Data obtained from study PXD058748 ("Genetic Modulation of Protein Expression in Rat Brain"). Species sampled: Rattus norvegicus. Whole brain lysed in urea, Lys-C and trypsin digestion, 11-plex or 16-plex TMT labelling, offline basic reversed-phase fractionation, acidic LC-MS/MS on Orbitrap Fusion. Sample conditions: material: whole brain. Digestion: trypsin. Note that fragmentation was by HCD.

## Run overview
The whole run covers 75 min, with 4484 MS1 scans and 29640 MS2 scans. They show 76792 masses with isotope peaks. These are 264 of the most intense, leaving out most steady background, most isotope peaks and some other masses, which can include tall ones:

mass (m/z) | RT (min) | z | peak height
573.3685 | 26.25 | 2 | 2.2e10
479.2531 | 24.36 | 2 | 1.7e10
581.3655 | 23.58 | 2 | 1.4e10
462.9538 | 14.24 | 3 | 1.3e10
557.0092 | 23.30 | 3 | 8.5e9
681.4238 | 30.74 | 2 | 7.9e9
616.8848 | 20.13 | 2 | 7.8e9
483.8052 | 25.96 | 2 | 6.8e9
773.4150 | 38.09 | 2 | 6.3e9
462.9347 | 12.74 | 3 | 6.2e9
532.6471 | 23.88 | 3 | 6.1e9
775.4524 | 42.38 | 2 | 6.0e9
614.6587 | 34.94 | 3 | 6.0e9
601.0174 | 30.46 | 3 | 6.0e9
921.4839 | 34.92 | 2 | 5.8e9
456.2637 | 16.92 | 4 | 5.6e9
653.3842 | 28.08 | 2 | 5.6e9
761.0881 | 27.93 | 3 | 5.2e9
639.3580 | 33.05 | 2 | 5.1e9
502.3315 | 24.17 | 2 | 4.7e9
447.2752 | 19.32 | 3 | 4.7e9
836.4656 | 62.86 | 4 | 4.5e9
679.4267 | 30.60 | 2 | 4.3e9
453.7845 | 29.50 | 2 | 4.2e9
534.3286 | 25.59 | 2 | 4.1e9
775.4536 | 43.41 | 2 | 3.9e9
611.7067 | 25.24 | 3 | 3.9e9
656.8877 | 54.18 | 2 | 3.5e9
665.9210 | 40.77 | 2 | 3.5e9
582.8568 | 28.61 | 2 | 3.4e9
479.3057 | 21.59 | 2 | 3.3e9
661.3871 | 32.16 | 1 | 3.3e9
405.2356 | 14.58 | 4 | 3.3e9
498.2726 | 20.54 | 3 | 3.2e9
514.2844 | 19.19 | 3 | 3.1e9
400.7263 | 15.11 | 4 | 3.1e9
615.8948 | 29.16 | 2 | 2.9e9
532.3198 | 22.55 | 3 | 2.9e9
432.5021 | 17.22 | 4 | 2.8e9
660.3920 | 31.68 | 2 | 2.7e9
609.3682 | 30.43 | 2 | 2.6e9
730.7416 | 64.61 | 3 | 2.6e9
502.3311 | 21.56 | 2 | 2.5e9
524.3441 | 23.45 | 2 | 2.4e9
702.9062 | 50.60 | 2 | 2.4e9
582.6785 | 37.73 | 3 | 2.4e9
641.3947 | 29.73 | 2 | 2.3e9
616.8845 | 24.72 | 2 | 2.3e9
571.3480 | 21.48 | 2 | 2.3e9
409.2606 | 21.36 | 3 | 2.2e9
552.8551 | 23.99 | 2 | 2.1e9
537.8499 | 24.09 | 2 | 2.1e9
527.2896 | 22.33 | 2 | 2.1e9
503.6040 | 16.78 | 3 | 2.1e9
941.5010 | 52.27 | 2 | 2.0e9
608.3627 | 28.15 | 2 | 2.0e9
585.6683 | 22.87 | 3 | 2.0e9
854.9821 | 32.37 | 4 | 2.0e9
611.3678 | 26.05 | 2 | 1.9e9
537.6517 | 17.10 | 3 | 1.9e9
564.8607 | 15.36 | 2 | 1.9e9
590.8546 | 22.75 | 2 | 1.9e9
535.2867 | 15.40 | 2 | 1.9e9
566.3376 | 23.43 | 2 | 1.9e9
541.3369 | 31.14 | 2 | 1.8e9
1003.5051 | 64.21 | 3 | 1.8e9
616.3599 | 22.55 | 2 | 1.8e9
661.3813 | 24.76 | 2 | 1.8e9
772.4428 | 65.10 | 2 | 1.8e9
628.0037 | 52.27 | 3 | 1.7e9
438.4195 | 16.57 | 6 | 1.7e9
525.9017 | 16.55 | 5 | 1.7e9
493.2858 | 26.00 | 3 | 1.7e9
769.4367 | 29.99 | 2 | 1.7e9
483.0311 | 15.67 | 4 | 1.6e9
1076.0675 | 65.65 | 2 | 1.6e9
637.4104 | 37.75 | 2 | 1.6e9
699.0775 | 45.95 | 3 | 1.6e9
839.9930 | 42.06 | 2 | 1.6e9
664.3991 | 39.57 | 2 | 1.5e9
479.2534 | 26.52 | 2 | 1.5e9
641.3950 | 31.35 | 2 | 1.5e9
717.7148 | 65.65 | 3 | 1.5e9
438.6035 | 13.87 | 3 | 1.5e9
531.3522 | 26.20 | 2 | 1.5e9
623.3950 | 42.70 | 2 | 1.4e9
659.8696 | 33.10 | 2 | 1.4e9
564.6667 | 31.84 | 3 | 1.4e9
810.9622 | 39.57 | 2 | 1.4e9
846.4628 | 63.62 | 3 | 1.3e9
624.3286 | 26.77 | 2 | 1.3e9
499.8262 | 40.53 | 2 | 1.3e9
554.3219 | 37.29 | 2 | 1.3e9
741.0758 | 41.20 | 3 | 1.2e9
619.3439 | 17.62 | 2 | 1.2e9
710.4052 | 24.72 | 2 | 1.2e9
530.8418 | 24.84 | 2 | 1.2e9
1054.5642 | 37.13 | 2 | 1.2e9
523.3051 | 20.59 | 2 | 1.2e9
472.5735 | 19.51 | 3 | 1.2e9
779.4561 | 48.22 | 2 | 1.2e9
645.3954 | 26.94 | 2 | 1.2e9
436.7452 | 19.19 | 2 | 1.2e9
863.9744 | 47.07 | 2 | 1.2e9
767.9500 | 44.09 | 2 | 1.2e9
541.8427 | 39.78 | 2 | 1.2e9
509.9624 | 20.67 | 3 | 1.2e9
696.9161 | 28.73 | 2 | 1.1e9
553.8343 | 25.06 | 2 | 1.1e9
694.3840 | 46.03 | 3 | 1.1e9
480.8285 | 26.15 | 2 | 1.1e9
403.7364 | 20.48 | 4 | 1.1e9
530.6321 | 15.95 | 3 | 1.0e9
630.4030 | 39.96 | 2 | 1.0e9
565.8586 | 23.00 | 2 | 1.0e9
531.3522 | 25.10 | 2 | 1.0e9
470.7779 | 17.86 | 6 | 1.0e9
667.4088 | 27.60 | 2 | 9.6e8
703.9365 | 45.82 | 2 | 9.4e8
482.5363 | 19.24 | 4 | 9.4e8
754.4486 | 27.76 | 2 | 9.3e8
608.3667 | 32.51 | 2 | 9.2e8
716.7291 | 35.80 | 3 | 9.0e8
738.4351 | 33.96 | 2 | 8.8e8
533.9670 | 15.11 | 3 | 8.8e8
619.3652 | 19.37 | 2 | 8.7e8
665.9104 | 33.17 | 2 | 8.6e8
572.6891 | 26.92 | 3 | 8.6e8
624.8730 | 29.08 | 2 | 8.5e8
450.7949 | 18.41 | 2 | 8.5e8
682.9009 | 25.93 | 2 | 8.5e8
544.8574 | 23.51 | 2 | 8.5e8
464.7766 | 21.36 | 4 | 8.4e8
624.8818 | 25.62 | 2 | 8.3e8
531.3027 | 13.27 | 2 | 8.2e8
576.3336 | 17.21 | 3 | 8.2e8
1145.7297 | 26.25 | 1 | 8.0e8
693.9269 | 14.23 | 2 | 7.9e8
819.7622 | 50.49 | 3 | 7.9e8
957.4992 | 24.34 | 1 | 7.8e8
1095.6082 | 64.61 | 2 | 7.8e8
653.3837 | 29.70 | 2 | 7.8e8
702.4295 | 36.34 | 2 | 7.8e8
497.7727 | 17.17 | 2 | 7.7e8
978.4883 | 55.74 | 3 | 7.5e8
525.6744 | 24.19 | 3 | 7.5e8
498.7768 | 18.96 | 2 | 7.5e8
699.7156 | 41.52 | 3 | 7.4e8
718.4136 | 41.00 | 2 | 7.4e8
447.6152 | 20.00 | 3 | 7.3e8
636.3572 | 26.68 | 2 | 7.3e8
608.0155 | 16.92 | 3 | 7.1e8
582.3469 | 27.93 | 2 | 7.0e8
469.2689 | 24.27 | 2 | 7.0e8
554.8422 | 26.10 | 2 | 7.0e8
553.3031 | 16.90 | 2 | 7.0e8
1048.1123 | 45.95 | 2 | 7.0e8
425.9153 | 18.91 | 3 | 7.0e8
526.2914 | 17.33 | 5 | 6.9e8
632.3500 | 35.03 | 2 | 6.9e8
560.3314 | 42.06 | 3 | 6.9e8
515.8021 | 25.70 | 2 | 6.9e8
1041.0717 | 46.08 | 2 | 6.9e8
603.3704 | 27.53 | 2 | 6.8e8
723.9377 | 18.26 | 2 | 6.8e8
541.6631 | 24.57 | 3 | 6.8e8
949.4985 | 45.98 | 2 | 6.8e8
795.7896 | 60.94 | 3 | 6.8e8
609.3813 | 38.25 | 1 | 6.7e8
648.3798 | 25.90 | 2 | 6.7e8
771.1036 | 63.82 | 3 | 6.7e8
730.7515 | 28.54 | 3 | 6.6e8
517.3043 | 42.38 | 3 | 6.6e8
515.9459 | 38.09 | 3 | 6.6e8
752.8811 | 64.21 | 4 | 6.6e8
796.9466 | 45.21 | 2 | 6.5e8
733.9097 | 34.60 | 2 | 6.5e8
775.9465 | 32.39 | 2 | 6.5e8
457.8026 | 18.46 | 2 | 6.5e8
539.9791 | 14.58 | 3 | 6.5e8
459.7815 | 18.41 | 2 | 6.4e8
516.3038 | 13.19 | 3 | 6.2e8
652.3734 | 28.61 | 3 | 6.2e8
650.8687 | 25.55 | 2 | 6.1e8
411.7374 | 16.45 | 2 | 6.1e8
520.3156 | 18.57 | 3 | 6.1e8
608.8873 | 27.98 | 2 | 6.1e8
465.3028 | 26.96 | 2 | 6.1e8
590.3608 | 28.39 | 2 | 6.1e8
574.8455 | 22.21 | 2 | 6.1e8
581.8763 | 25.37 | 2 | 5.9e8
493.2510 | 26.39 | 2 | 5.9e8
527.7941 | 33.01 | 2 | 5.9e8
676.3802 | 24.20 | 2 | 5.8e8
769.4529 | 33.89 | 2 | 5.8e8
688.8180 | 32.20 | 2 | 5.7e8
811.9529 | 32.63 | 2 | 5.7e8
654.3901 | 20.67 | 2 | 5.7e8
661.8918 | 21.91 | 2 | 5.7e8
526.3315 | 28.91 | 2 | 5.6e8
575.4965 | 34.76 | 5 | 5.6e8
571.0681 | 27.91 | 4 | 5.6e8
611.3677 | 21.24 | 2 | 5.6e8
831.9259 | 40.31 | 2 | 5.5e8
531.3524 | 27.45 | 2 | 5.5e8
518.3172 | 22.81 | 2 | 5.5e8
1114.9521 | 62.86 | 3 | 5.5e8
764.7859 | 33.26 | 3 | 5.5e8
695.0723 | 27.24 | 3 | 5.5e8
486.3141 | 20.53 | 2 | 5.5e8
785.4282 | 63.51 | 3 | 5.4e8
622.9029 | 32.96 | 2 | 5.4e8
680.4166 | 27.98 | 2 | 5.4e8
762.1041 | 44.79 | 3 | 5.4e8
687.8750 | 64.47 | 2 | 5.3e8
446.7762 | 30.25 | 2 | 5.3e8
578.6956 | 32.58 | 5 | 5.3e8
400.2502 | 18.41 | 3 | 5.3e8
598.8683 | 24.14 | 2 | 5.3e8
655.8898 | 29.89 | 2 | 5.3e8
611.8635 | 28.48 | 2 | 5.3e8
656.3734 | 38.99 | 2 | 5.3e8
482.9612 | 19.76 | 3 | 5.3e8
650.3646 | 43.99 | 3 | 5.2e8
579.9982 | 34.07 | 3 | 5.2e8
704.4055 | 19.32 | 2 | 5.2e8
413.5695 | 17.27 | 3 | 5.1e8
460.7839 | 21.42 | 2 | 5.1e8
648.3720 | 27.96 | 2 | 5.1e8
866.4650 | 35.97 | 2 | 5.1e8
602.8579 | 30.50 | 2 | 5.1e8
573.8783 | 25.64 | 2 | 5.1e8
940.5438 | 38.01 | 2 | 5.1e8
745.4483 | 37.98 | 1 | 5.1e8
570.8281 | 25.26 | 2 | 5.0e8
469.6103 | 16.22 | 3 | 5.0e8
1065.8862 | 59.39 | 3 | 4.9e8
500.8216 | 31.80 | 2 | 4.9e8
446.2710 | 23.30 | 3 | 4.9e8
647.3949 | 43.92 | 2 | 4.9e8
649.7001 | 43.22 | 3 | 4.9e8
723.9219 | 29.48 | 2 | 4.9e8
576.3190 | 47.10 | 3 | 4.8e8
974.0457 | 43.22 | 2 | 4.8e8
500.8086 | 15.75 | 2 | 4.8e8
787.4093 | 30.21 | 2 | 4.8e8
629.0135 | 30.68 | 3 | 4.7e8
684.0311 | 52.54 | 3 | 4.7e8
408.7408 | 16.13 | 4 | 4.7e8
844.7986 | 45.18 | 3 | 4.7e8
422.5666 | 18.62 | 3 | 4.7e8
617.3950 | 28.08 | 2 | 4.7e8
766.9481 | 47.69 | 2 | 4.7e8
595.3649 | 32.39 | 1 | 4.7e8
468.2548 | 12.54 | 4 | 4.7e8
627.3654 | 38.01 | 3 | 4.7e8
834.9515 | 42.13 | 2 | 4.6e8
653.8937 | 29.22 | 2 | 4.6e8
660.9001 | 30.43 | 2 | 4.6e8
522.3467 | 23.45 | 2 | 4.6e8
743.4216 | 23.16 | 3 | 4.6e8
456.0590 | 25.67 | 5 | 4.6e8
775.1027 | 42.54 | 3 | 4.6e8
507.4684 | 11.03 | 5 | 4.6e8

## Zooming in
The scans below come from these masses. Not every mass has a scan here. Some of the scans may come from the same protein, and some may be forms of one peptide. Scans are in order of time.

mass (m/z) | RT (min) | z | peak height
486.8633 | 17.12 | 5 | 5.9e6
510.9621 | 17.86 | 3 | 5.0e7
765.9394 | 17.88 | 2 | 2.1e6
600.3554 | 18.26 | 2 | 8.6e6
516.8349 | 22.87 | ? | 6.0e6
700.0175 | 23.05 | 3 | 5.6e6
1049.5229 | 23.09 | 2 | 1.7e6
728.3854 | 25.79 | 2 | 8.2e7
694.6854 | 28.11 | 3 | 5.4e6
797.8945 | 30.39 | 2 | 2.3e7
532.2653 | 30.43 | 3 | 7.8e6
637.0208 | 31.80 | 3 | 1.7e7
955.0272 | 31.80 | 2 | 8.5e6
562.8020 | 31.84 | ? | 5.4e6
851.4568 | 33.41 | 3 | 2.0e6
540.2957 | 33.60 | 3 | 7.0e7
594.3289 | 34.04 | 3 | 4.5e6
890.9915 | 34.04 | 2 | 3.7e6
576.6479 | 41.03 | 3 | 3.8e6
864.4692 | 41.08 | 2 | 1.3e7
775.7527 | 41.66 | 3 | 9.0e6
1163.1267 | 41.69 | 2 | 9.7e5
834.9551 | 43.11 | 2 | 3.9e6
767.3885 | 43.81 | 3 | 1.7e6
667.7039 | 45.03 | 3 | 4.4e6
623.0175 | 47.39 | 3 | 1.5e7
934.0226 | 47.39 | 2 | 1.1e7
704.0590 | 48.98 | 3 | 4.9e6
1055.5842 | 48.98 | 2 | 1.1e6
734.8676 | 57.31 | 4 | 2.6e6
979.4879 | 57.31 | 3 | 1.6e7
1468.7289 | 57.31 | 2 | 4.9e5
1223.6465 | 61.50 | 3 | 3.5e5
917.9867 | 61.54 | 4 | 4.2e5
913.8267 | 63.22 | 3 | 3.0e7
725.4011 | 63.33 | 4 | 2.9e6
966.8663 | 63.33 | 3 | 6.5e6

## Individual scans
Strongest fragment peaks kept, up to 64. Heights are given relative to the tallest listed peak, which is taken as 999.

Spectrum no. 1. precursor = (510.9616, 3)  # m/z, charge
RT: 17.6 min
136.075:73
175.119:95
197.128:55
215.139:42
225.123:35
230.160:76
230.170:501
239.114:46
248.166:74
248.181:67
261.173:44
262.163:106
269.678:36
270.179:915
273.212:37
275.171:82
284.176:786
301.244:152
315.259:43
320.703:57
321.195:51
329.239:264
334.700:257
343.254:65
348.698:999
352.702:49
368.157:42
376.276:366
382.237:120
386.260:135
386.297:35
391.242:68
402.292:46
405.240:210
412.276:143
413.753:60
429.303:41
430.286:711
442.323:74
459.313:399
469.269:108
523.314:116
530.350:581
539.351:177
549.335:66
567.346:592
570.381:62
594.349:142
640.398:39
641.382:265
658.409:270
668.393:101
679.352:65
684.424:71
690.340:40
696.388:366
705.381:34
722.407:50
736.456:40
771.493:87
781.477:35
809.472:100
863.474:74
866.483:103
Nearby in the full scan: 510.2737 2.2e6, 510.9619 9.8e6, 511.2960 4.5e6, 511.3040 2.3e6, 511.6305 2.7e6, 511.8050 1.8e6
Suggested sequence: [+229.1629]-VTHELQAM[+15.9949]K[+229.1629]
Match confidence: 99%
From: 26S proteasome regulatory subunit 6A (Psmc3, Q63569)
Matched peaks: {"230.160": "y2-CH4SO^2+", "230.170": "whole tag", "239.114": "int. TH", "262.163": "y2^2+", "275.171": "b3-H2O^2+", "284.176": "b3^2+", "301.244": "a1", "329.239": "b1", "348.698": "b4^2+", "368.157": "int. THE", "376.276": "y1", "402.292": "a2", "405.240": "b5^2+", "412.276": "b2-H2O", "430.286": "b2", "459.313": "y2-CH4SO", "469.269": "b6^2+", "523.314": "y2", "530.350": "y3-CH4SO", "539.351": "a3", "549.335": "b3-H2O", "567.346": "b3", "594.349": "y3", "658.409": "y4-CH4SO", "668.393": "a4", "696.388": "b4", "705.381": "y4-NH3", "722.407": "y4", "771.493": "y5-CH4SO", "781.477": "a5", "809.472": "b5"}

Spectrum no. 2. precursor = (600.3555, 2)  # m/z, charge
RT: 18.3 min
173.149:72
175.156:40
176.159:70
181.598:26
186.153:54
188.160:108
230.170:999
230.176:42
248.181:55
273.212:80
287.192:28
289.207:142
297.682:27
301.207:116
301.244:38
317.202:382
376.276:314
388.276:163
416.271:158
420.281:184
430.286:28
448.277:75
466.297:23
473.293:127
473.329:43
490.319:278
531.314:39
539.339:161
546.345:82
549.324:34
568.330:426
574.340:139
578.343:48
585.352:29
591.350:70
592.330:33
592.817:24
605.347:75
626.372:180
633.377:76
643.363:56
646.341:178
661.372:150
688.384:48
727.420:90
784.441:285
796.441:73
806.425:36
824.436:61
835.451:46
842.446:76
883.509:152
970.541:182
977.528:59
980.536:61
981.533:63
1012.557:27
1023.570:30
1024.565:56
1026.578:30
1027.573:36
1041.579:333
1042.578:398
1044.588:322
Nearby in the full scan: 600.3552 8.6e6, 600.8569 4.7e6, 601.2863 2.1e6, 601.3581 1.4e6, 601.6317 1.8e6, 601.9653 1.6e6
Suggested sequence: [+229.1629]-SVGTSYK[+229.1629]
Match confidence: 99%
From: Delta and Notch-like epidermal growth factor-related receptor (Dner, A0A1W2Q656)
Matched peaks: {"230.170": "whole tag", "289.207": "a1", "317.202": "b1", "376.276": "y1", "388.276": "a2", "416.271": "b2", "473.293": "b3", "539.339": "y2", "546.345": "a4", "574.340": "b4", "591.350": "prec-H2O^2+", "626.372": "y3", "633.377": "a5", "643.363": "b5-H2O", "661.372": "b5", "727.420": "y4", "784.441": "y5", "796.441": "a6", "806.425": "b6-H2O", "824.436": "b6", "883.509": "y6"}

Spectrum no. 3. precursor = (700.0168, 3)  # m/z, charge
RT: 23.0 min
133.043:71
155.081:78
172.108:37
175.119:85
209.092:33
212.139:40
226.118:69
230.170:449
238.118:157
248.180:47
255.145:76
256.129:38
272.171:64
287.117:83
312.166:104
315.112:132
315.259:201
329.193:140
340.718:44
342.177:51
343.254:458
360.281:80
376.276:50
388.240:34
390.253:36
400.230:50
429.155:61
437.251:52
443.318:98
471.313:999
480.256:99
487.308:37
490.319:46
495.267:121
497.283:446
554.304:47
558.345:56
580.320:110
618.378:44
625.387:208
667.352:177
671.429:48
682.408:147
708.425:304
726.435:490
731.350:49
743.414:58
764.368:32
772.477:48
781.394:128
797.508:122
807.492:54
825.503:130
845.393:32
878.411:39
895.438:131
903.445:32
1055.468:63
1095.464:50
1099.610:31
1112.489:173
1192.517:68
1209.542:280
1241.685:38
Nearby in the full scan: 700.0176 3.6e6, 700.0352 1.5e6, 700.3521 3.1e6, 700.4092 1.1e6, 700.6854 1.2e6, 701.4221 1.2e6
Suggested sequence: [+229.1629]-IQPGTVPGC[+57.0215]NNSM[+15.9949]PAGPR
Match confidence: 99%
From: Phospholipid phosphatase-related protein type 4 (Plppr4, Q7TMB7)
Matched peaks: {"133.043": "immonium C(cam)", "155.081": "int. PG", "175.119": "y1", "226.118": "int. QP", "230.170": "whole tag", "238.118": "int. PGT-H2O", "255.145": "y2-NH3", "256.129": "int. PGT", "272.171": "y2", "312.166": "y3-NH3", "315.112": "int. PGC[+57.0215]", "315.259": "a1", "329.193": "y3", "343.254": "b1", "400.230": "y4", "429.155": "int. PGC[+57.0215]N", "443.318": "a2", "471.313": "b2", "480.256": "y5-NH3", "497.283": "y5", "580.320": "y6-CH4SO", "625.387": "b4", "667.352": "y7-CH4SO", "708.425": "b5-H2O", "726.435": "b5", "731.350": "y7", "781.394": "y8-CH4SO", "797.508": "a6", "807.492": "b6-H2O", "825.503": "b6", "845.393": "y8", "895.438": "y9-CH4SO", "1055.468": "y10-CH4SO", "1112.489": "y11-CH4SO", "1209.542": "y12-CH4SO"}

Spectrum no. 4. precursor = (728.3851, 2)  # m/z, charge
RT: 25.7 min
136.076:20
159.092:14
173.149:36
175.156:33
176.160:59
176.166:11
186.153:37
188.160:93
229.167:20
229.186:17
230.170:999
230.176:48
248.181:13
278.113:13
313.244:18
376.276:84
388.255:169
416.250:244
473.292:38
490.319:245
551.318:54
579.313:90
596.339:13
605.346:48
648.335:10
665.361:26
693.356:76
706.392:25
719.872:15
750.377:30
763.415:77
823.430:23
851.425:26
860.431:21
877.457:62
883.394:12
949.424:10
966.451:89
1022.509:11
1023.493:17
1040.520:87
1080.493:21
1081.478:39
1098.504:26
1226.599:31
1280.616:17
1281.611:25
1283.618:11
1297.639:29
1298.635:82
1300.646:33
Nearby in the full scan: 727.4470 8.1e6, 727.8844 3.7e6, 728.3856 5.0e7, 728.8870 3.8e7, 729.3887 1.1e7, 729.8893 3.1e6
Suggested sequence: [+229.1629]-WYNGTDNK[+229.1629]
Match confidence: 99%
From: Aspartate aminotransferase, cytoplasmic (Got1, P13221)
Matched peaks: {"136.076": "immonium Y", "159.092": "immonium W", "230.170": "whole tag", "278.113": "int. YN", "376.276": "y1", "388.255": "a1", "416.250": "b1", "473.292": "y2-NH3", "490.319": "y2", "551.318": "a2", "579.313": "b2", "605.346": "y3", "665.361": "a3", "693.356": "b3", "706.392": "y4", "719.872": "prec-NH3^2+", "750.377": "b4", "763.415": "y5", "823.430": "a5", "851.425": "b5", "860.431": "y6-NH3", "877.457": "y6", "949.424": "b6-NH3", "966.451": "b6", "1022.509": "y7-H2O", "1023.493": "y7-NH3", "1040.520": "y7", "1080.493": "b7"}

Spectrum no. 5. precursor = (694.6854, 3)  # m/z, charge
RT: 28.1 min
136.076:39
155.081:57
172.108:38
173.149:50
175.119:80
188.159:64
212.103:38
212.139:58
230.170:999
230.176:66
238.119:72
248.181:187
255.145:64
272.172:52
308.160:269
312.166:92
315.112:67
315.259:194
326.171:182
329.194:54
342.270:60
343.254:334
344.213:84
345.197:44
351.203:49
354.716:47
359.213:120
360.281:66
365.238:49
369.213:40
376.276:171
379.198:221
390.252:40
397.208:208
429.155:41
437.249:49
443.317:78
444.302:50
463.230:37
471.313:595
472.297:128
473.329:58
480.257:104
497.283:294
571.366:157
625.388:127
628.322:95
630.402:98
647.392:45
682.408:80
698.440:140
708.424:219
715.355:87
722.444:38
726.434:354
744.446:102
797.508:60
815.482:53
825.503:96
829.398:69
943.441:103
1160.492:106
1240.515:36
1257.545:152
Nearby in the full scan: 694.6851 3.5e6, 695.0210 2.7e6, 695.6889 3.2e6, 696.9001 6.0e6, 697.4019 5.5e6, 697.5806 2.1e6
Relative to scan 3, the neutral mass is about 15.99 Da lighter. The peaks in common include that scan's b2, b4, b5, b6, y1, y2, y3 and y5. Moved by the same mass: that scan's y7 to 715.355, y8 to 829.398.
Suggested sequence: [+229.1629]-IQPGTVPGC[+57.0215]NNSMPAGPR
Match confidence: 99%
From: Phospholipid phosphatase-related protein type 4 (Plppr4, Q7TMB7)
Matched peaks: {"155.081": "int. PG", "175.119": "y1", "230.170": "whole tag", "255.145": "y2-NH3", "272.172": "y2", "312.166": "y3-NH3", "315.112": "int. PGC[+57.0215]", "315.259": "a1", "329.194": "y3", "343.254": "b1", "429.155": "int. PGC[+57.0215]N", "443.317": "a2", "471.313": "b2", "480.257": "y5-NH3", "497.283": "y5", "625.388": "b4", "628.322": "y6", "698.440": "a5", "708.424": "b5-H2O", "715.355": "y7", "726.434": "b5", "797.508": "a6", "825.503": "b6", "829.398": "y8", "943.441": "y9", "1160.492": "y11", "1240.515": "y12-NH3", "1257.545": "y12"}

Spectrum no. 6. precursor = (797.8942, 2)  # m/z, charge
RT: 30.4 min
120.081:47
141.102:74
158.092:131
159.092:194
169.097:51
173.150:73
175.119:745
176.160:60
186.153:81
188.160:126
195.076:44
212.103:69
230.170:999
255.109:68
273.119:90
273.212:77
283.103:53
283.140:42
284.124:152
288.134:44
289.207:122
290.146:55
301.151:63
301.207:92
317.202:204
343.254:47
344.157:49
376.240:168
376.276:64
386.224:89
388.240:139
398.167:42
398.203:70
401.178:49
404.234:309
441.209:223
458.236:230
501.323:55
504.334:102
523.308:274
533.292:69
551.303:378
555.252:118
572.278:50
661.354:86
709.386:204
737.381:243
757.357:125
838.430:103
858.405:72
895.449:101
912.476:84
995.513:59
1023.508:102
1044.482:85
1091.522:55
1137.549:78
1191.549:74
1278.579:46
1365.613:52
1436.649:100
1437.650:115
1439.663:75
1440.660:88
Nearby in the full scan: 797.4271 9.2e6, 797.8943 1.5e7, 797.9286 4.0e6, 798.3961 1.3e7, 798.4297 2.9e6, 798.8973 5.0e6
Suggested sequence: [+229.1629]-SSFWTGQNPADR
Match confidence: 99%
From: ATP-binding cassette, subfamily A (ABC1), member 8a (Abca8a, D3ZCF8)
Matched peaks: {"120.081": "immonium F", "141.102": "int. PA-CO", "158.092": "y1-NH3", "159.092": "immonium W", "169.097": "int. PA", "175.119": "y1", "212.103": "int. NP", "230.170": "whole tag", "273.119": "y2-NH3", "283.140": "int. NPA", "284.124": "int. PAD", "288.134": "int. WT", "289.207": "a1", "290.146": "y2", "317.202": "b1", "344.157": "y3-NH3", "376.240": "a2", "386.224": "b2-H2O", "398.167": "int. NPAD", "401.178": "int. TGQN", "404.234": "b2", "441.209": "y4-NH3", "458.236": "y4", "523.308": "a3", "533.292": "b3-H2O", "551.303": "b3", "555.252": "y5-NH3", "572.278": "y5", "709.386": "a4", "737.381": "b4", "757.357": "y7", "838.430": "b5", "858.405": "y8", "895.449": "b6", "995.513": "a7", "1023.508": "b7", "1044.482": "y9", "1137.549": "b8", "1191.549": "y10", "1278.579": "y11"}

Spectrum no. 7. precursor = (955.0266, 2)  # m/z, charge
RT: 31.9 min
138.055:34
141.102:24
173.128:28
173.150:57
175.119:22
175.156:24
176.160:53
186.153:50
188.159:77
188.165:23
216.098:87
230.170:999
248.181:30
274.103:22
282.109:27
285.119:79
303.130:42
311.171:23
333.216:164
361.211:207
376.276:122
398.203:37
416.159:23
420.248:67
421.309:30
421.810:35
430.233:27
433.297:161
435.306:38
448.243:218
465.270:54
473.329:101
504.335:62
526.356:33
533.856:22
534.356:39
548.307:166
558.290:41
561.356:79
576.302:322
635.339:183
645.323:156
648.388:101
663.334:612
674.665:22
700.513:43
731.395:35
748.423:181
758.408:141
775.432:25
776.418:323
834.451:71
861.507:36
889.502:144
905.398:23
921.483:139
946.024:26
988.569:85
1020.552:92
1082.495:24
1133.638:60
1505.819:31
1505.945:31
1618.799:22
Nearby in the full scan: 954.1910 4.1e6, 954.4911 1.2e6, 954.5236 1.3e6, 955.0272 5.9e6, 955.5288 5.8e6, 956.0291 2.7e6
Suggested sequence: [+229.1629]-MSQSIIVSGESGAGK[+229.1629]
Match confidence: 99%
From: Unconventional myosin-VI (Myo6, A0A8I6ACM8)
Matched peaks: {"216.098": "int. SQ", "230.170": "whole tag", "274.103": "int. SGE", "285.119": "int. SQS-H2O", "303.130": "int. SQS", "333.216": "a1", "361.211": "b1", "376.276": "y1", "420.248": "a2", "430.233": "b2-H2O", "433.297": "y2", "448.243": "b2", "504.335": "y3", "548.307": "a3", "558.290": "b3-H2O", "561.356": "y4", "576.302": "b3", "635.339": "a4", "645.323": "b4-H2O", "648.388": "y5", "663.334": "b4", "748.423": "a5", "758.408": "b5-H2O", "776.418": "b5", "834.451": "y7", "861.507": "a6", "889.502": "b6", "921.483": "y8", "946.024": "prec-H2O^2+", "988.569": "b7", "1020.552": "y9", "1133.638": "y10"}

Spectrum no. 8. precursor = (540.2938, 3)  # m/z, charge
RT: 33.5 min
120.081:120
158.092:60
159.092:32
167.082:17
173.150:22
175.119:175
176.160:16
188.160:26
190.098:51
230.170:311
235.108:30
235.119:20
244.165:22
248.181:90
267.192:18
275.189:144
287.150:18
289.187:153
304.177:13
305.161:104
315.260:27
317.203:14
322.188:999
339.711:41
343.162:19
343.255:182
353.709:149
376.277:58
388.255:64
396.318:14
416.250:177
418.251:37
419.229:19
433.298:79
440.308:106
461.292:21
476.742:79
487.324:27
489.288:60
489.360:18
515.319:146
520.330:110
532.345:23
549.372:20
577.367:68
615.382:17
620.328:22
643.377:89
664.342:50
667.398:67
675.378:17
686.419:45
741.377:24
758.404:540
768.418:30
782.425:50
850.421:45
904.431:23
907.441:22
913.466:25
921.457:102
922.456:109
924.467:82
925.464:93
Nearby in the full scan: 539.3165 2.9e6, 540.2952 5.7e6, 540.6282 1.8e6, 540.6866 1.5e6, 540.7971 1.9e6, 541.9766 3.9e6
Suggested sequence: [+229.1629]-LPHEMDFSGK[+229.1629]
Match confidence: 99%
From: Glycine cleavage system P protein (Gldc, A0A8I6AWV3)
Matched peaks: {"120.081": "immonium F", "230.170": "whole tag", "289.187": "b3^2+", "315.260": "a1", "343.255": "b1", "353.709": "b4^2+", "376.277": "y1", "419.229": "b5^2+", "433.298": "y2", "440.308": "b2", "476.742": "b6^2+", "520.330": "y3", "549.372": "a3", "577.367": "b3", "667.398": "y4", "782.425": "y5", "913.466": "y6"}

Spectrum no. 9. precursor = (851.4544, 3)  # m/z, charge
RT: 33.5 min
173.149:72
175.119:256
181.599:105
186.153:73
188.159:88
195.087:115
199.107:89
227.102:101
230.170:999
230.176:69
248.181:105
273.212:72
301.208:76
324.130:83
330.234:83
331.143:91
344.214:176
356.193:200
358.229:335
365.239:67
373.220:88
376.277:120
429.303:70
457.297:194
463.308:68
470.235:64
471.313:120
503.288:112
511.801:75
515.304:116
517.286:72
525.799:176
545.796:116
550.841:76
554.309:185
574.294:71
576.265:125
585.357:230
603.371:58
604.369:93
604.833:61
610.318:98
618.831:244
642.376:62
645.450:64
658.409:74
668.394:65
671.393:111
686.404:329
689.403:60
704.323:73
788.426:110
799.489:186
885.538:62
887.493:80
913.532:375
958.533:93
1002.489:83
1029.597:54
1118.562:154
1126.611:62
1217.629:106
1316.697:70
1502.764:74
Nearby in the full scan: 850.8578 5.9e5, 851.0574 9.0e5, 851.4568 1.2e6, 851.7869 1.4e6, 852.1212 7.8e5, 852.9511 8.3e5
Suggested sequence: [+229.1629]-QINTLNHGEVVC[+57.0215]AVTISNPTR
Match confidence: 99%
From: Transducin-like enhancer protein 4 (Tle4, Q07141)
Matched peaks: {"175.119": "y1", "195.087": "int. HG", "199.107": "int. PT", "230.170": "whole tag", "324.130": "int. HGE", "330.234": "a1", "331.143": "int. VC[+57.0215]A", "356.193": "y3-NH3", "358.229": "b1", "373.220": "y3", "470.235": "y4-NH3", "471.313": "b2", "517.286": "b7-NH3^2+", "525.799": "b7^2+", "545.796": "b8-NH3^2+", "554.309": "b8^2+", "574.294": "y5", "585.357": "b3", "610.318": "b9-NH3^2+", "618.831": "b9^2+", "658.409": "a4", "668.394": "b4-H2O", "686.404": "b4", "788.426": "y7", "799.489": "b5", "885.538": "a6", "887.493": "y8", "913.532": "b6", "958.533": "y9", "1118.562": "y10", "1217.629": "y11", "1316.697": "y12", "1502.764": "y14"}

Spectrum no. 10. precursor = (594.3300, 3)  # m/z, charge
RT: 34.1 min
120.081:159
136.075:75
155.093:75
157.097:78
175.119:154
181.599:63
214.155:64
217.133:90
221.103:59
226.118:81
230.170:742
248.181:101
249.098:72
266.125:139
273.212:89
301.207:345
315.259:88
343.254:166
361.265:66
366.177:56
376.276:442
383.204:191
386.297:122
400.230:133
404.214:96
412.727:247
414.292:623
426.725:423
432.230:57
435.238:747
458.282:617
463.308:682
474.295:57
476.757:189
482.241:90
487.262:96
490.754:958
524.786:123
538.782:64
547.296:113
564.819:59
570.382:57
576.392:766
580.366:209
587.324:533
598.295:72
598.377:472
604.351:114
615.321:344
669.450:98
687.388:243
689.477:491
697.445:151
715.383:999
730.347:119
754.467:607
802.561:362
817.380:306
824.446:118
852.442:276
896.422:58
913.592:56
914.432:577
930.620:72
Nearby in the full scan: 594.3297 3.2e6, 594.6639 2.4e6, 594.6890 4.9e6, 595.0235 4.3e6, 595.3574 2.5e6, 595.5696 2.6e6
Suggested sequence: [+229.1629]-ALPSVGLPSDQSPQR
Match confidence: 99%
From: Anion exchange protein 3 (Slc4a3, P23348)
Matched peaks: {"175.119": "y1", "230.170": "whole tag", "273.212": "a1", "301.207": "b1", "383.204": "y3-NH3", "386.297": "a2", "400.230": "y3", "414.292": "b2", "487.262": "y4", "570.382": "a4", "580.366": "b4-H2O", "598.295": "y5-NH3", "598.377": "b4", "615.321": "y5", "669.450": "a5", "697.445": "b5", "730.347": "y6", "754.467": "b6", "817.380": "y7", "896.422": "y8-H2O", "914.432": "y8"}

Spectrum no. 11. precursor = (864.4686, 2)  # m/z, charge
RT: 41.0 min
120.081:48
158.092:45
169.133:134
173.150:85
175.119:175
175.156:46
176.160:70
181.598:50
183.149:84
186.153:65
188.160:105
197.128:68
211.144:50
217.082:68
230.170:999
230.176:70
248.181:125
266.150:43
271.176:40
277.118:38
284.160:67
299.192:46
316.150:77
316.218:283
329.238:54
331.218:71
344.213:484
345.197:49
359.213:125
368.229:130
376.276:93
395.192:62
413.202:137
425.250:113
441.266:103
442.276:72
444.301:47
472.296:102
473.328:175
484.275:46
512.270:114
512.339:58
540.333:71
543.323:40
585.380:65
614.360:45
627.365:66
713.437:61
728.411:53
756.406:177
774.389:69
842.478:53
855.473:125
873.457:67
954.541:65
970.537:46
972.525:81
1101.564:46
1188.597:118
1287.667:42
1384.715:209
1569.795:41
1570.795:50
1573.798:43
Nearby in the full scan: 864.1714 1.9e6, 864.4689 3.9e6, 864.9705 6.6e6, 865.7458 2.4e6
Suggested sequence: [+229.1629]-NPVSEVVC[+57.0215]ATGPLR
Match confidence: 99%
From: Sodium-dependent phosphate transporter 1 (Slc20a1, Q9JJP0)
Matched peaks: {"158.092": "y1-NH3", "169.133": "int. PV-CO", "175.119": "y1", "183.149": "int. PL-CO", "197.128": "int. PV", "211.144": "int. PL", "217.082": "int. SE", "230.170": "whole tag", "266.150": "int. PVS-H2O", "271.176": "y2-NH3", "284.160": "int. PVS", "316.150": "int. VSE", "316.218": "a1", "344.213": "b1", "368.229": "y3-NH3", "413.202": "int. PVSE", "425.250": "y4-NH3", "441.266": "b2", "442.276": "y4", "512.270": "int. PVSEV", "512.339": "a3", "540.333": "b3", "543.323": "y5", "614.360": "y6", "627.365": "b4", "728.411": "a5", "756.406": "b5", "774.389": "y7", "855.473": "b6", "873.457": "y8", "954.541": "b7", "972.525": "y9", "1101.564": "y10", "1188.597": "y11", "1287.667": "y12", "1384.715": "y13"}

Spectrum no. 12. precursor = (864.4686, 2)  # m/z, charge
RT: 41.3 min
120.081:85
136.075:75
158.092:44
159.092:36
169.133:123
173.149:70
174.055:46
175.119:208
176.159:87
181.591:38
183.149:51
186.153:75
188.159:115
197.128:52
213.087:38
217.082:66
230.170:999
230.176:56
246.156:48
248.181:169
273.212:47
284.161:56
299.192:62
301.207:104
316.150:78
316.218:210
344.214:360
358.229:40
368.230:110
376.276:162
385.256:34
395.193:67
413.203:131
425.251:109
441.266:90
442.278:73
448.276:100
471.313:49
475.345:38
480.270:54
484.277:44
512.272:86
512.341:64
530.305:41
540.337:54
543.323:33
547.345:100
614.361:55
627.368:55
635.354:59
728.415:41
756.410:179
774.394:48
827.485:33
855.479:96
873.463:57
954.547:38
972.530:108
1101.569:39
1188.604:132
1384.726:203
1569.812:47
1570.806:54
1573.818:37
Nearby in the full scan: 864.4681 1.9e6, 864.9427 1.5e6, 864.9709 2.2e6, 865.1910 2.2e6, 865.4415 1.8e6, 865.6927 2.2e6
The same precursor as scan 11 and at about the same time. Shared peaks include that scan's y5, y6, y7, y8, y9, y10, y11 and y13.
Suggested sequence: [+229.1629]-NPVSEVVC[+57.0215]ATGPLR
Match confidence: 99%
From: Sodium-dependent phosphate transporter 1 (Slc20a1, Q9JJP0)
Matched peaks: {"158.092": "y1-NH3", "175.119": "y1", "230.170": "whole tag", "284.161": "int. PVS", "316.150": "int. VSE", "316.218": "a1", "344.214": "b1", "368.230": "y3-NH3", "385.256": "y3", "413.203": "int. PVSE", "425.251": "y4-NH3", "441.266": "b2", "442.278": "y4", "512.272": "int. PVSEV", "512.341": "a3", "540.337": "b3", "543.323": "y5", "614.361": "y6", "627.368": "b4", "728.415": "a5", "756.410": "b5", "774.394": "y7", "827.485": "a6", "855.479": "b6", "873.463": "y8", "954.547": "b7", "972.530": "y9", "1101.569": "y10", "1188.604": "y11", "1384.726": "y13"}

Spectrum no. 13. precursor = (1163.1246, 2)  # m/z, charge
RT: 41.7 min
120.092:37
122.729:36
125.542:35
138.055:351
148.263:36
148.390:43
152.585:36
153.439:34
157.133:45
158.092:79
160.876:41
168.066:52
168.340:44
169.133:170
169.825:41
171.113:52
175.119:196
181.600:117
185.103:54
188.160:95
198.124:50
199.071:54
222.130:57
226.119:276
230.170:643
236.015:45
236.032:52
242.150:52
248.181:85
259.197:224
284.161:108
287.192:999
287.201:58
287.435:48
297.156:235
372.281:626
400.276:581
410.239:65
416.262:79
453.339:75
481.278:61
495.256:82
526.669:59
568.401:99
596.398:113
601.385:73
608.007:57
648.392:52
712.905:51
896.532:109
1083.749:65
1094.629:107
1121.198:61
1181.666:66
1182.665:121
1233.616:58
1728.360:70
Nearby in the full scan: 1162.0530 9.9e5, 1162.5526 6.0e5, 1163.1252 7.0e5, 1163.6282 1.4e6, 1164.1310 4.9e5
Suggested sequence: [+229.1629]-GLPVSC[+57.0215]TAESPTPQALAAGIR
Match confidence: 90%
From: Uroporphyrinogen III synthase (Uros, Q5XIF2)
Matched peaks: {"158.092": "y1-NH3", "171.113": "int. GI", "175.119": "y1", "198.124": "int. PQ-CO", "226.119": "int. PQ", "230.170": "whole tag", "242.150": "int. AGI", "259.197": "a1", "284.161": "int. PVS", "287.192": "b1", "297.156": "int. PQA", "372.281": "a2", "400.276": "b2", "410.239": "int. PQAL", "416.262": "y4", "481.278": "int. PQALA", "495.256": "int. PTPQA", "568.401": "a4", "596.398": "b4", "896.532": "y9", "1094.629": "y11", "1181.666": "y12"}

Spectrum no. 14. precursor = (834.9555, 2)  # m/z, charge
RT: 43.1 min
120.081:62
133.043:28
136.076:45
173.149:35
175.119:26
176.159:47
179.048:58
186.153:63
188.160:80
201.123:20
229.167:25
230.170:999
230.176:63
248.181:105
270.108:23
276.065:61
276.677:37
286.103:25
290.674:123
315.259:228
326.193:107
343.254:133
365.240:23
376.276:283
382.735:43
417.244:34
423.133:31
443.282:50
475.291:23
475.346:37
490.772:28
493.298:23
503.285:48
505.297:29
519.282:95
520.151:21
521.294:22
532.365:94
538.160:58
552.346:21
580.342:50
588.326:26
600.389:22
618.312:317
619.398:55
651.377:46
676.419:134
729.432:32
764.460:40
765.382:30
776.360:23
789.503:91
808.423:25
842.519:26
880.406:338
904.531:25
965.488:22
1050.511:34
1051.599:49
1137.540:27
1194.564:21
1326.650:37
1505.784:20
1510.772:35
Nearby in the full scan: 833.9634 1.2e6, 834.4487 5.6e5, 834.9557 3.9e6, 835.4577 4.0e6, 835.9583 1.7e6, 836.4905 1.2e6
Suggested sequence: [+229.1629]-IC[+57.0215]DFDLGSGVK[+229.1629]
Match confidence: 99%
From: MAP kinase-interacting serine/threonine-protein kinase 1 (Mknk1, Q4G050)
Matched peaks: {"120.081": "immonium F", "133.043": "immonium C(cam)", "230.170": "whole tag", "276.065": "int. C[+57.0215]D", "315.259": "a1", "343.254": "b1", "376.276": "y1", "423.133": "int. C[+57.0215]DF", "475.291": "a2", "475.346": "y2", "503.285": "b2", "532.365": "y3", "538.160": "int. C[+57.0215]DFD", "618.312": "b3", "619.398": "y4", "676.419": "y5", "765.382": "b4", "789.503": "y6", "880.406": "b5", "904.531": "y7", "1050.511": "b7", "1051.599": "y8", "1137.540": "b8", "1194.564": "b9", "1326.650": "y10"}

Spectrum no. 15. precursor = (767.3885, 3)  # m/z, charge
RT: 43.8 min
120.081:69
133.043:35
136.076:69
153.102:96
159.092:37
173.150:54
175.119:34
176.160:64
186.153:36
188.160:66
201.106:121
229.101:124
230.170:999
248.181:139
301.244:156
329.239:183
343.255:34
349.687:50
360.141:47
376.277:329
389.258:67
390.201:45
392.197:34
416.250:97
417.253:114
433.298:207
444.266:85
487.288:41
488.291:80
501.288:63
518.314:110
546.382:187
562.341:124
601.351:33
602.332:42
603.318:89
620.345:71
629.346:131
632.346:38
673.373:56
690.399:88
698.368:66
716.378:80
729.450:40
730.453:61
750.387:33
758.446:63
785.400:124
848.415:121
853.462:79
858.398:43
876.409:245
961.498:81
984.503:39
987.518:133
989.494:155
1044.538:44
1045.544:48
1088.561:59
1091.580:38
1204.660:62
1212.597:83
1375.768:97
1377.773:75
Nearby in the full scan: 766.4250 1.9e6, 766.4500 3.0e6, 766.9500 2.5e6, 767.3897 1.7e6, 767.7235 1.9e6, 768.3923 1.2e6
Suggested sequence: [+229.1629]-VDGQSC[+57.0215]LVPMMYQEGK[+229.1629]
Match confidence: 99%
From: Antithrombin-III (rCG_45963, A6ID68)
Matched peaks: {"133.043": "immonium C(cam)", "136.076": "immonium Y", "230.170": "whole tag", "301.244": "a1", "329.239": "b1", "360.141": "int. PMM", "376.277": "y1", "433.298": "y2", "444.266": "b2", "501.288": "b3", "562.341": "y3", "601.351": "a4", "629.346": "b4", "673.373": "y4-NH3", "690.399": "y4", "698.368": "b5-H2O", "716.378": "b5", "848.415": "a6", "853.462": "y5", "858.398": "b6-H2O", "876.409": "b6", "961.498": "a7", "984.503": "y6", "989.494": "b7", "1088.561": "b8", "1212.597": "y8"}

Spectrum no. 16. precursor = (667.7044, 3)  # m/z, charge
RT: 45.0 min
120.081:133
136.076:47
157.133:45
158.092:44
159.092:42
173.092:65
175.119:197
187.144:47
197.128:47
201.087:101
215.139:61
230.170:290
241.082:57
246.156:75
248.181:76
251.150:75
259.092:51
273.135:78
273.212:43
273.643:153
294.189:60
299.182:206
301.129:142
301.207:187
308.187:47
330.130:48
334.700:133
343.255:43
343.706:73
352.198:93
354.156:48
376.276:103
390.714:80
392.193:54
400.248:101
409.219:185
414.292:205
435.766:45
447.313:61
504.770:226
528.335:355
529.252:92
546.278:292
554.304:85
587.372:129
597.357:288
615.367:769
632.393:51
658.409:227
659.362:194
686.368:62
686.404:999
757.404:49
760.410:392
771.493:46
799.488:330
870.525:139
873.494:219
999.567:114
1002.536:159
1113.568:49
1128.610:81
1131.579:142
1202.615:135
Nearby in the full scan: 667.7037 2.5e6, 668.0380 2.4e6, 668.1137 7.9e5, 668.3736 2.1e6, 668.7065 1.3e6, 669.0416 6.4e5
Suggested sequence: [+229.1629]-ALNSALAEEITLHYAR
Match confidence: 99%
From: Protein phosphatase 1, regulatory subunit 3F (Ppp1r3f, A0A8I6AHW4)
Matched peaks: {"136.076": "immonium Y", "158.092": "y1-NH3", "173.092": "int. AE-CO", "175.119": "y1", "187.144": "int. IT-CO", "197.128": "int. IT-H2O", "201.087": "int. AE", "215.139": "int. IT", "230.170": "whole tag", "241.082": "int. EE-H2O", "246.156": "y2", "251.150": "int. LH", "259.092": "int. EE", "273.135": "int. HY-CO", "273.212": "a1", "273.643": "y4^2+", "301.129": "int. HY", "301.207": "b1", "330.130": "int. AEE", "352.198": "int. TLH", "392.193": "y3-NH3", "409.219": "y3", "414.292": "b2", "528.335": "b3", "529.252": "y4-NH3", "546.278": "y4", "587.372": "a4", "597.357": "b4-H2O", "615.367": "b4", "658.409": "a5", "659.362": "y5", "686.404": "b5", "760.410": "y6", "771.493": "a6", "799.488": "b6", "870.525": "b7", "873.494": "y7", "999.567": "b8", "1002.536": "y8", "1113.568": "y9-H2O", "1128.610": "b9", "1131.579": "y9", "1202.615": "y10"}

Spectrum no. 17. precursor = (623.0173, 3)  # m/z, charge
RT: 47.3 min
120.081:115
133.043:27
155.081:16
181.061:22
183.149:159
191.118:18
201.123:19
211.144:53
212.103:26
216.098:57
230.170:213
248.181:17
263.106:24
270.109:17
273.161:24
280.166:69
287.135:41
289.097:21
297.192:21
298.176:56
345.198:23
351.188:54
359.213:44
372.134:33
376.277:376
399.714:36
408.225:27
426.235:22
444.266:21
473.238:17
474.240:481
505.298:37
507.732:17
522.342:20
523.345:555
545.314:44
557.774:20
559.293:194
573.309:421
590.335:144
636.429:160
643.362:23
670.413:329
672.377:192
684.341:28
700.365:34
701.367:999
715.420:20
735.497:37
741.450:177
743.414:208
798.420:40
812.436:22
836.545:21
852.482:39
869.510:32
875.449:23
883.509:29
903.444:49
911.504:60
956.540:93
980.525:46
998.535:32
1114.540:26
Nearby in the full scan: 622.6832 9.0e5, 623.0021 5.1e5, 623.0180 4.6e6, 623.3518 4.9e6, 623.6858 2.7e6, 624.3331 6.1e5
Suggested sequence: [+229.1629]-EDVQPLSQAFFK[+229.1629]
Match confidence: 99%
From: ATP-binding cassette, subfamily A (ABC1), member 8a (Abca8a, D3ZCF8)
Matched peaks: {"120.081": "immonium F", "183.149": "int. PL-CO", "201.123": "int. LS", "211.144": "int. PL", "216.098": "int. SQ", "230.170": "whole tag", "280.166": "int. PLS-H2O", "287.135": "int. SQA", "298.176": "int. PLS", "359.213": "b1", "376.277": "y1", "426.235": "int. QPLS", "474.240": "b2", "523.345": "y2", "545.314": "a3", "573.309": "b3", "670.413": "y3", "684.341": "b4-NH3", "701.367": "b4", "741.450": "y4", "798.420": "b5", "852.482": "y5-NH3", "869.510": "y5", "883.509": "a6", "911.504": "b6", "956.540": "y6", "980.525": "b7-H2O", "998.535": "b7"}

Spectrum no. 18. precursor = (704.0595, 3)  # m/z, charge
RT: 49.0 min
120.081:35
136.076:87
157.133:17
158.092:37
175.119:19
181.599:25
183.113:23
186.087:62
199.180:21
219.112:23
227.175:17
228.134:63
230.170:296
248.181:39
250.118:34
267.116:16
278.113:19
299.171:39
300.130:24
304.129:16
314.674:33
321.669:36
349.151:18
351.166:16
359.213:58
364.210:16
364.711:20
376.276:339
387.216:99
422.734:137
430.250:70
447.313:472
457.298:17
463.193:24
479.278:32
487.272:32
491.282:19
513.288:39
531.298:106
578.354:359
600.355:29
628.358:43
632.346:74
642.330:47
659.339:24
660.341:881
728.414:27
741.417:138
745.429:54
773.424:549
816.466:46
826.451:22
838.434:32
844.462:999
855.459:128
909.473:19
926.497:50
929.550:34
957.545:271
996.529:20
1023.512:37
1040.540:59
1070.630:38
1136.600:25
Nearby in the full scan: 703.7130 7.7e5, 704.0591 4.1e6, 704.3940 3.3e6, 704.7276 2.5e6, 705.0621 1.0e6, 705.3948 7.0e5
Suggested sequence: [+229.1629]-EATEIAILNANYMAK[+229.1629]
Match confidence: 99%
From: Glycine cleavage system P protein (Gldc, A0A8I6AWV3)
Matched peaks: {"136.076": "immonium Y", "158.092": "int. NA-CO", "186.087": "int. NA", "199.180": "int. IL-CO", "227.175": "int. IL", "228.134": "int. LN", "230.170": "whole tag", "250.118": "int. NY-CO", "278.113": "int. NY", "299.171": "int. LNA", "300.130": "int. NAN", "349.151": "int. ANY", "359.213": "b1", "376.276": "y1", "430.250": "b2", "447.313": "y2", "463.193": "int. NANY", "513.288": "b3-H2O", "531.298": "b3", "578.354": "y3", "632.346": "a4", "642.330": "b4-H2O", "660.341": "b4", "741.417": "y4", "745.429": "a5", "773.424": "b5", "816.466": "a6", "826.451": "b6-H2O", "838.434": "y5-NH3", "844.462": "b6", "855.459": "y5", "909.473": "y6-NH3", "926.497": "y6", "929.550": "a7", "957.545": "b7", "1023.512": "y7-NH3", "1040.540": "y7", "1070.630": "b8", "1136.600": "y8-NH3"}

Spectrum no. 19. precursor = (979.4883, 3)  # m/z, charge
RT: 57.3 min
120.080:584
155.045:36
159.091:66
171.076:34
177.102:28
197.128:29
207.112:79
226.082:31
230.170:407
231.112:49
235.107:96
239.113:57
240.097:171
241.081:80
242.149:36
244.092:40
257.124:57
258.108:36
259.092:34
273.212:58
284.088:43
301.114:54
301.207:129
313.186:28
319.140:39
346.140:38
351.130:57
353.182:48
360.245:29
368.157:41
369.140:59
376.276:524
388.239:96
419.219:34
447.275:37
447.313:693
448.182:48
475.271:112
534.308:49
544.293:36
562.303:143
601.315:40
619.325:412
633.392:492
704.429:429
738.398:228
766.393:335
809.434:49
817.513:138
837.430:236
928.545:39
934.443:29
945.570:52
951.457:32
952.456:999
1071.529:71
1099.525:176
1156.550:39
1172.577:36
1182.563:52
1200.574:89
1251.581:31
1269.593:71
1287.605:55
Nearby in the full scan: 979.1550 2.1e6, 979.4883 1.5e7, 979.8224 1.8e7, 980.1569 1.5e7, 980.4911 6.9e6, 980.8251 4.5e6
Suggested sequence: [+229.1629]-ASSSGFADFTSFGNEEQQLAWAK[+229.1629]
Match confidence: 99%
From: Epidermal growth factor receptor substrate 15-like 1 (Eps15l1, A0A8I6A726)
Matched peaks: {"120.080": "immonium F", "159.091": "immonium W", "207.112": "int. SF-CO", "226.082": "int. NE-H2O", "230.170": "whole tag", "235.107": "int. SF", "240.097": "int. EQ-H2O", "241.081": "int. EE-H2O", "242.149": "int. QL", "244.092": "int. NE", "257.124": "int. QQ", "258.108": "int. EQ", "259.092": "int. EE", "273.212": "a1", "301.114": "int. GNE", "301.207": "b1", "313.186": "int. QLA", "319.140": "int. FGN", "360.245": "a2", "376.276": "y1", "388.239": "b2", "447.275": "a3", "447.313": "y2", "448.182": "int. FGNE", "475.271": "b3", "534.308": "a4", "544.293": "b4-H2O", "562.303": "b4", "601.315": "b5-H2O", "619.325": "b5", "633.392": "y3", "704.429": "y4", "738.398": "a6", "766.393": "b6", "809.434": "a7", "817.513": "y5", "837.430": "b7", "928.545": "y6-NH3", "934.443": "b8-H2O", "945.570": "y6", "952.456": "b8", "1071.529": "a9", "1099.525": "b9", "1172.577": "a10", "1182.563": "b10-H2O", "1200.574": "b10", "1269.593": "b11-H2O", "1287.605": "b11"}

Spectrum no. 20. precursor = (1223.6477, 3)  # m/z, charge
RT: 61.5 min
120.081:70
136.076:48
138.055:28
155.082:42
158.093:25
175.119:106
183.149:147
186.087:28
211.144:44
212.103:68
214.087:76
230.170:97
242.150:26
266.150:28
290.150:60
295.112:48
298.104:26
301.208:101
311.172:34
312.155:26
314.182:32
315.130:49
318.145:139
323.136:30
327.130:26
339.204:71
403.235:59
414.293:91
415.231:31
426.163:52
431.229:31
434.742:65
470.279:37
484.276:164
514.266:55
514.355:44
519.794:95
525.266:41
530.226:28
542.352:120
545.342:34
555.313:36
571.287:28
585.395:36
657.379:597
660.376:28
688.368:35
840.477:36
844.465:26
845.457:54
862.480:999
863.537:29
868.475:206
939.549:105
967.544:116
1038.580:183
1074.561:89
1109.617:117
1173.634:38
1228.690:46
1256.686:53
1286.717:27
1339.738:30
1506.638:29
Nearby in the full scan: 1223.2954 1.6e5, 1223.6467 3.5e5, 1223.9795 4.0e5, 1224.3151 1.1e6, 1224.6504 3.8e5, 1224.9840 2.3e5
Suggested sequence: [+229.1629]-ALQDPNVAAFM[+15.9949]VEPIQGEAGVIVPDPGYLTGVR
Match confidence: 90%
From: Ornithine aminotransferase, mitochondrial (Oat, P04182)
Matched peaks: {"120.081": "immonium F", "136.076": "immonium Y", "155.082": "int. PG", "158.093": "y1-NH3", "175.119": "y1", "183.149": "int. PI-CO", "186.087": "int. QG", "211.144": "int. PI", "212.103": "int. PN", "230.170": "whole tag", "242.150": "int. LQ", "290.150": "int. AAF", "295.112": "int. FM[+15.9949]", "301.208": "b1", "311.172": "int. PNV", "312.155": "int. VPD", "314.182": "y3-NH3", "315.130": "int. QGE", "318.145": "int. PGY", "327.130": "int. DPN", "339.204": "int. PIQ", "414.293": "b2", "415.231": "y4-NH3", "431.229": "int. PGYL", "514.355": "a3", "525.266": "int. PIQGE", "530.226": "int. PDPGY", "542.352": "b3", "545.342": "y5", "657.379": "b4", "840.477": "a6", "844.465": "y8-H2O", "845.457": "y8-NH3", "862.480": "y8", "868.475": "b6", "939.549": "a7", "967.544": "b7", "1038.580": "b8", "1074.561": "y10", "1109.617": "b9", "1173.634": "y11", "1228.690": "a10", "1256.686": "b10", "1286.717": "y12"}

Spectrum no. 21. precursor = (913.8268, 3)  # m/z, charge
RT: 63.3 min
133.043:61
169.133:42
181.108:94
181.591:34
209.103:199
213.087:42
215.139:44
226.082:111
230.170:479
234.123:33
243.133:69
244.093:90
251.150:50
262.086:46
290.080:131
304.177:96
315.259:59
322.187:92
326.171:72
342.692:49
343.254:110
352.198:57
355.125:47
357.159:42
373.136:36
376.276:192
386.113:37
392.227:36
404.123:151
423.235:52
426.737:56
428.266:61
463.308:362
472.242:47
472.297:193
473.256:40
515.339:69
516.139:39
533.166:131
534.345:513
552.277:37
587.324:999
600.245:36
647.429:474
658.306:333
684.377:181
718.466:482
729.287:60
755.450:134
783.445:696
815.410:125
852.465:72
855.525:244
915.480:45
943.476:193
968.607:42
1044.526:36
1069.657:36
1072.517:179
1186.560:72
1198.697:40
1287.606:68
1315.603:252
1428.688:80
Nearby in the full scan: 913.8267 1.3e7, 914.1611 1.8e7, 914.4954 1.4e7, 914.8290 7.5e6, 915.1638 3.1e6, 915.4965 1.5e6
Suggested sequence: [+229.1629]-LEDPVC[+57.0215]ENEILETLHAIASK[+229.1629]
Match confidence: 99%
From: Glycine cleavage system P protein (Gldc, A0A8I6AWV3)
Matched peaks: {"133.043": "immonium C(cam)", "181.108": "int. HA-CO", "209.103": "int. HA", "213.087": "int. DP", "215.139": "int. TL", "226.082": "int. EN-H2O", "230.170": "whole tag", "243.133": "int. EI", "244.093": "int. EN", "251.150": "int. LH", "262.086": "int. C[+57.0215]E-CO", "290.080": "int. C[+57.0215]E", "315.259": "a1", "322.187": "int. LHA", "343.254": "b1", "352.198": "int. TLH", "355.125": "int. ENE-H2O", "357.159": "int. PVC[+57.0215]", "373.136": "int. ENE", "376.276": "y1", "386.113": "int. C[+57.0215]EN-H2O", "404.123": "int. C[+57.0215]EN", "423.235": "int. TLHA", "428.266": "y6^2+", "463.308": "y2", "472.297": "b2", "533.166": "int. C[+57.0215]ENE", "534.345": "y3", "587.324": "b3", "600.245": "int. PVC[+57.0215]EN", "647.429": "y4", "684.377": "b4", "718.466": "y5", "729.287": "int. PVC[+57.0215]ENE", "755.450": "a5", "783.445": "b5", "855.525": "y6", "915.480": "a6", "943.476": "b6", "968.607": "y7", "1044.526": "a7", "1069.657": "y8", "1072.517": "b7", "1186.560": "b8", "1198.697": "y9", "1287.606": "a9", "1315.603": "b9", "1428.688": "b10"}

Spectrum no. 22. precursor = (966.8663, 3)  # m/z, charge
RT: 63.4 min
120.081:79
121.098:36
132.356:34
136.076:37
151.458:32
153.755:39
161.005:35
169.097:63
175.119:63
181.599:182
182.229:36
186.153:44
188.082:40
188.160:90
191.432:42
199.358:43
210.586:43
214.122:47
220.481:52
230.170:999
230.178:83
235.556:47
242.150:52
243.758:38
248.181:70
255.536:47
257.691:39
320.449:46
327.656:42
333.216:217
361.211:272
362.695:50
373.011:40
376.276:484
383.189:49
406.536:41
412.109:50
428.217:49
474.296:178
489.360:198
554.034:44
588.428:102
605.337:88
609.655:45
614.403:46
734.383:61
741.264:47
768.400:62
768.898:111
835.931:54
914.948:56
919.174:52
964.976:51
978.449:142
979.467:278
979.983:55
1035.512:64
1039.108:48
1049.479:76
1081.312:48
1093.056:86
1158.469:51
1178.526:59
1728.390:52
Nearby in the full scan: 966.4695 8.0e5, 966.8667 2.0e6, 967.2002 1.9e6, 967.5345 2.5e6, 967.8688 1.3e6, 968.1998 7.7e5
Suggested sequence: [+229.1629]-MLMEEDAEK[+229.1629]YEELLQVIK[+229.1629]
Match confidence: 99%
From: NADPH-dependent 3-demethoxyubiquinone 3-hydroxylase, mitochondrial (Coq7, Q63619)
Matched peaks: {"136.076": "immonium Y", "230.170": "whole tag", "333.216": "a1", "361.211": "b1", "376.276": "y1", "474.296": "b2", "489.360": "y2", "588.428": "y3", "605.337": "b3", "734.383": "b4", "768.400": "b9^2+", "768.898": "b9^2+ isotope", "978.449": "b6", "1035.512": "b13^2+", "1049.479": "b7", "1178.526": "b8"}

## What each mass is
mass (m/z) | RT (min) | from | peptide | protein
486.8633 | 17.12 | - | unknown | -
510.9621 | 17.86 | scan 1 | [+229.1629]-VTHELQAM[+15.9949]K[+229.1629] | Psmc3
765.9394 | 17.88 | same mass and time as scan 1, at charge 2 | [+229.1629]-VTHELQAM[+15.9949]K[+229.1629] | Psmc3
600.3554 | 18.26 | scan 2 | [+229.1629]-SVGTSYK[+229.1629] | Dner
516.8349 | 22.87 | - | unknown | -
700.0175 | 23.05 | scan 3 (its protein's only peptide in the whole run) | [+229.1629]-IQPGTVPGC[+57.0215]NNSM[+15.9949]PAGPR | Plppr4 (rests on one peptide)
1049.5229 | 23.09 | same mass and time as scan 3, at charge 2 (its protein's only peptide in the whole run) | [+229.1629]-IQPGTVPGC[+57.0215]NNSM[+15.9949]PAGPR | Plppr4 (rests on one peptide)
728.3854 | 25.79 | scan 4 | [+229.1629]-WYNGTDNK[+229.1629] | Got1
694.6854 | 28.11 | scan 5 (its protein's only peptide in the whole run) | [+229.1629]-IQPGTVPGC[+57.0215]NNSMPAGPR | Plppr4 (rests on one peptide)
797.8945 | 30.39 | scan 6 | [+229.1629]-SSFWTGQNPADR | Abca8a
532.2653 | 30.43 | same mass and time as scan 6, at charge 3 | [+229.1629]-SSFWTGQNPADR | Abca8a
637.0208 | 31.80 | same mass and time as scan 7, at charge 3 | [+229.1629]-MSQSIIVSGESGAGK[+229.1629] | Myo6
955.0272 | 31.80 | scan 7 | [+229.1629]-MSQSIIVSGESGAGK[+229.1629] | Myo6
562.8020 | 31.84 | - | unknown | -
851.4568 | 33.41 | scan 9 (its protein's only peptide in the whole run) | [+229.1629]-QINTLNHGEVVC[+57.0215]AVTISNPTR | Tle4 (rests on one peptide)
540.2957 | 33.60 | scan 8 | [+229.1629]-LPHEMDFSGK[+229.1629] | Gldc
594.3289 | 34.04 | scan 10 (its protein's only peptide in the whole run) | [+229.1629]-ALPSVGLPSDQSPQR | Slc4a3 (rests on one peptide)
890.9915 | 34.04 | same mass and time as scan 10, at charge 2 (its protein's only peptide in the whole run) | [+229.1629]-ALPSVGLPSDQSPQR | Slc4a3 (rests on one peptide)
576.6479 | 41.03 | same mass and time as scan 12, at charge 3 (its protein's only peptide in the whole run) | [+229.1629]-NPVSEVVC[+57.0215]ATGPLR | Slc20a1 (rests on one peptide)
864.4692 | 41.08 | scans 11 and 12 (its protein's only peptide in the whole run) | [+229.1629]-NPVSEVVC[+57.0215]ATGPLR | Slc20a1 (rests on one peptide)
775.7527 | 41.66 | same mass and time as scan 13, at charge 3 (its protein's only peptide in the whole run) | [+229.1629]-GLPVSC[+57.0215]TAESPTPQALAAGIR | Uros (rests on one peptide)
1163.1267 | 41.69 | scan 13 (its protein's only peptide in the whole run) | [+229.1629]-GLPVSC[+57.0215]TAESPTPQALAAGIR | Uros (rests on one peptide)
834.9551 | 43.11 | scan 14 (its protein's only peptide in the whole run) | [+229.1629]-IC[+57.0215]DFDLGSGVK[+229.1629] | Mknk1 (rests on one peptide)
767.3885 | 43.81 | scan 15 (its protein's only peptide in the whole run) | [+229.1629]-VDGQSC[+57.0215]LVPMMYQEGK[+229.1629] | Antithrombin-III (A6ID68) (rests on one peptide)
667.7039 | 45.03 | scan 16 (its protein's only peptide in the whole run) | [+229.1629]-ALNSALAEEITLHYAR | Ppp1r3f (rests on one peptide)
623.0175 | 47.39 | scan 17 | [+229.1629]-EDVQPLSQAFFK[+229.1629] | Abca8a
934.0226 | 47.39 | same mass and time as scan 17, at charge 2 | [+229.1629]-EDVQPLSQAFFK[+229.1629] | Abca8a
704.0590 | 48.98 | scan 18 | [+229.1629]-EATEIAILNANYMAK[+229.1629] | Gldc
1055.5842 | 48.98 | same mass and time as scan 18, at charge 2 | [+229.1629]-EATEIAILNANYMAK[+229.1629] | Gldc
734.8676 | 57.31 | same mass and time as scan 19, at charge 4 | [+229.1629]-ASSSGFADFTSFGNEEQQLAWAK[+229.1629] | Eps15l1
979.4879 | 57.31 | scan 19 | [+229.1629]-ASSSGFADFTSFGNEEQQLAWAK[+229.1629] | Eps15l1
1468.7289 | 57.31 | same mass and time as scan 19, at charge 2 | [+229.1629]-ASSSGFADFTSFGNEEQQLAWAK[+229.1629] | Eps15l1
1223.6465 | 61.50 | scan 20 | [+229.1629]-ALQDPNVAAFM[+15.9949]VEPIQGEAGVIVPDPGYLTGVR | Oat
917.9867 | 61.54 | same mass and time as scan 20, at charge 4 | [+229.1629]-ALQDPNVAAFM[+15.9949]VEPIQGEAGVIVPDPGYLTGVR | Oat
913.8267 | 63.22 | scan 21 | [+229.1629]-LEDPVC[+57.0215]ENEILETLHAIASK[+229.1629] | Gldc
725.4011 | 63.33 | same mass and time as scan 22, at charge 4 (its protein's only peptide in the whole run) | [+229.1629]-MLMEEDAEK[+229.1629]YEELLQVIK[+229.1629] | Coq7 (rests on one peptide)
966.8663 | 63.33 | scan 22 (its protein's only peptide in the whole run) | [+229.1629]-MLMEEDAEK[+229.1629]YEELLQVIK[+229.1629] | Coq7 (rests on one peptide)

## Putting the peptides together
- Scans 6 and 17: 2 peptides of ATP-binding cassette, subfamily A (ABC1), member 8a (Abca8a, D3ZCF8). These scans cover residues 446-457 and 1559-1570 of its 1624 residues.
- Scans 8, 18 and 21: 3 peptides of Glycine cleavage system P protein (Gldc, A0A8I6AWV3). These scans cover residues 111-130, 252-261 and 820-834 of its 1012 residues.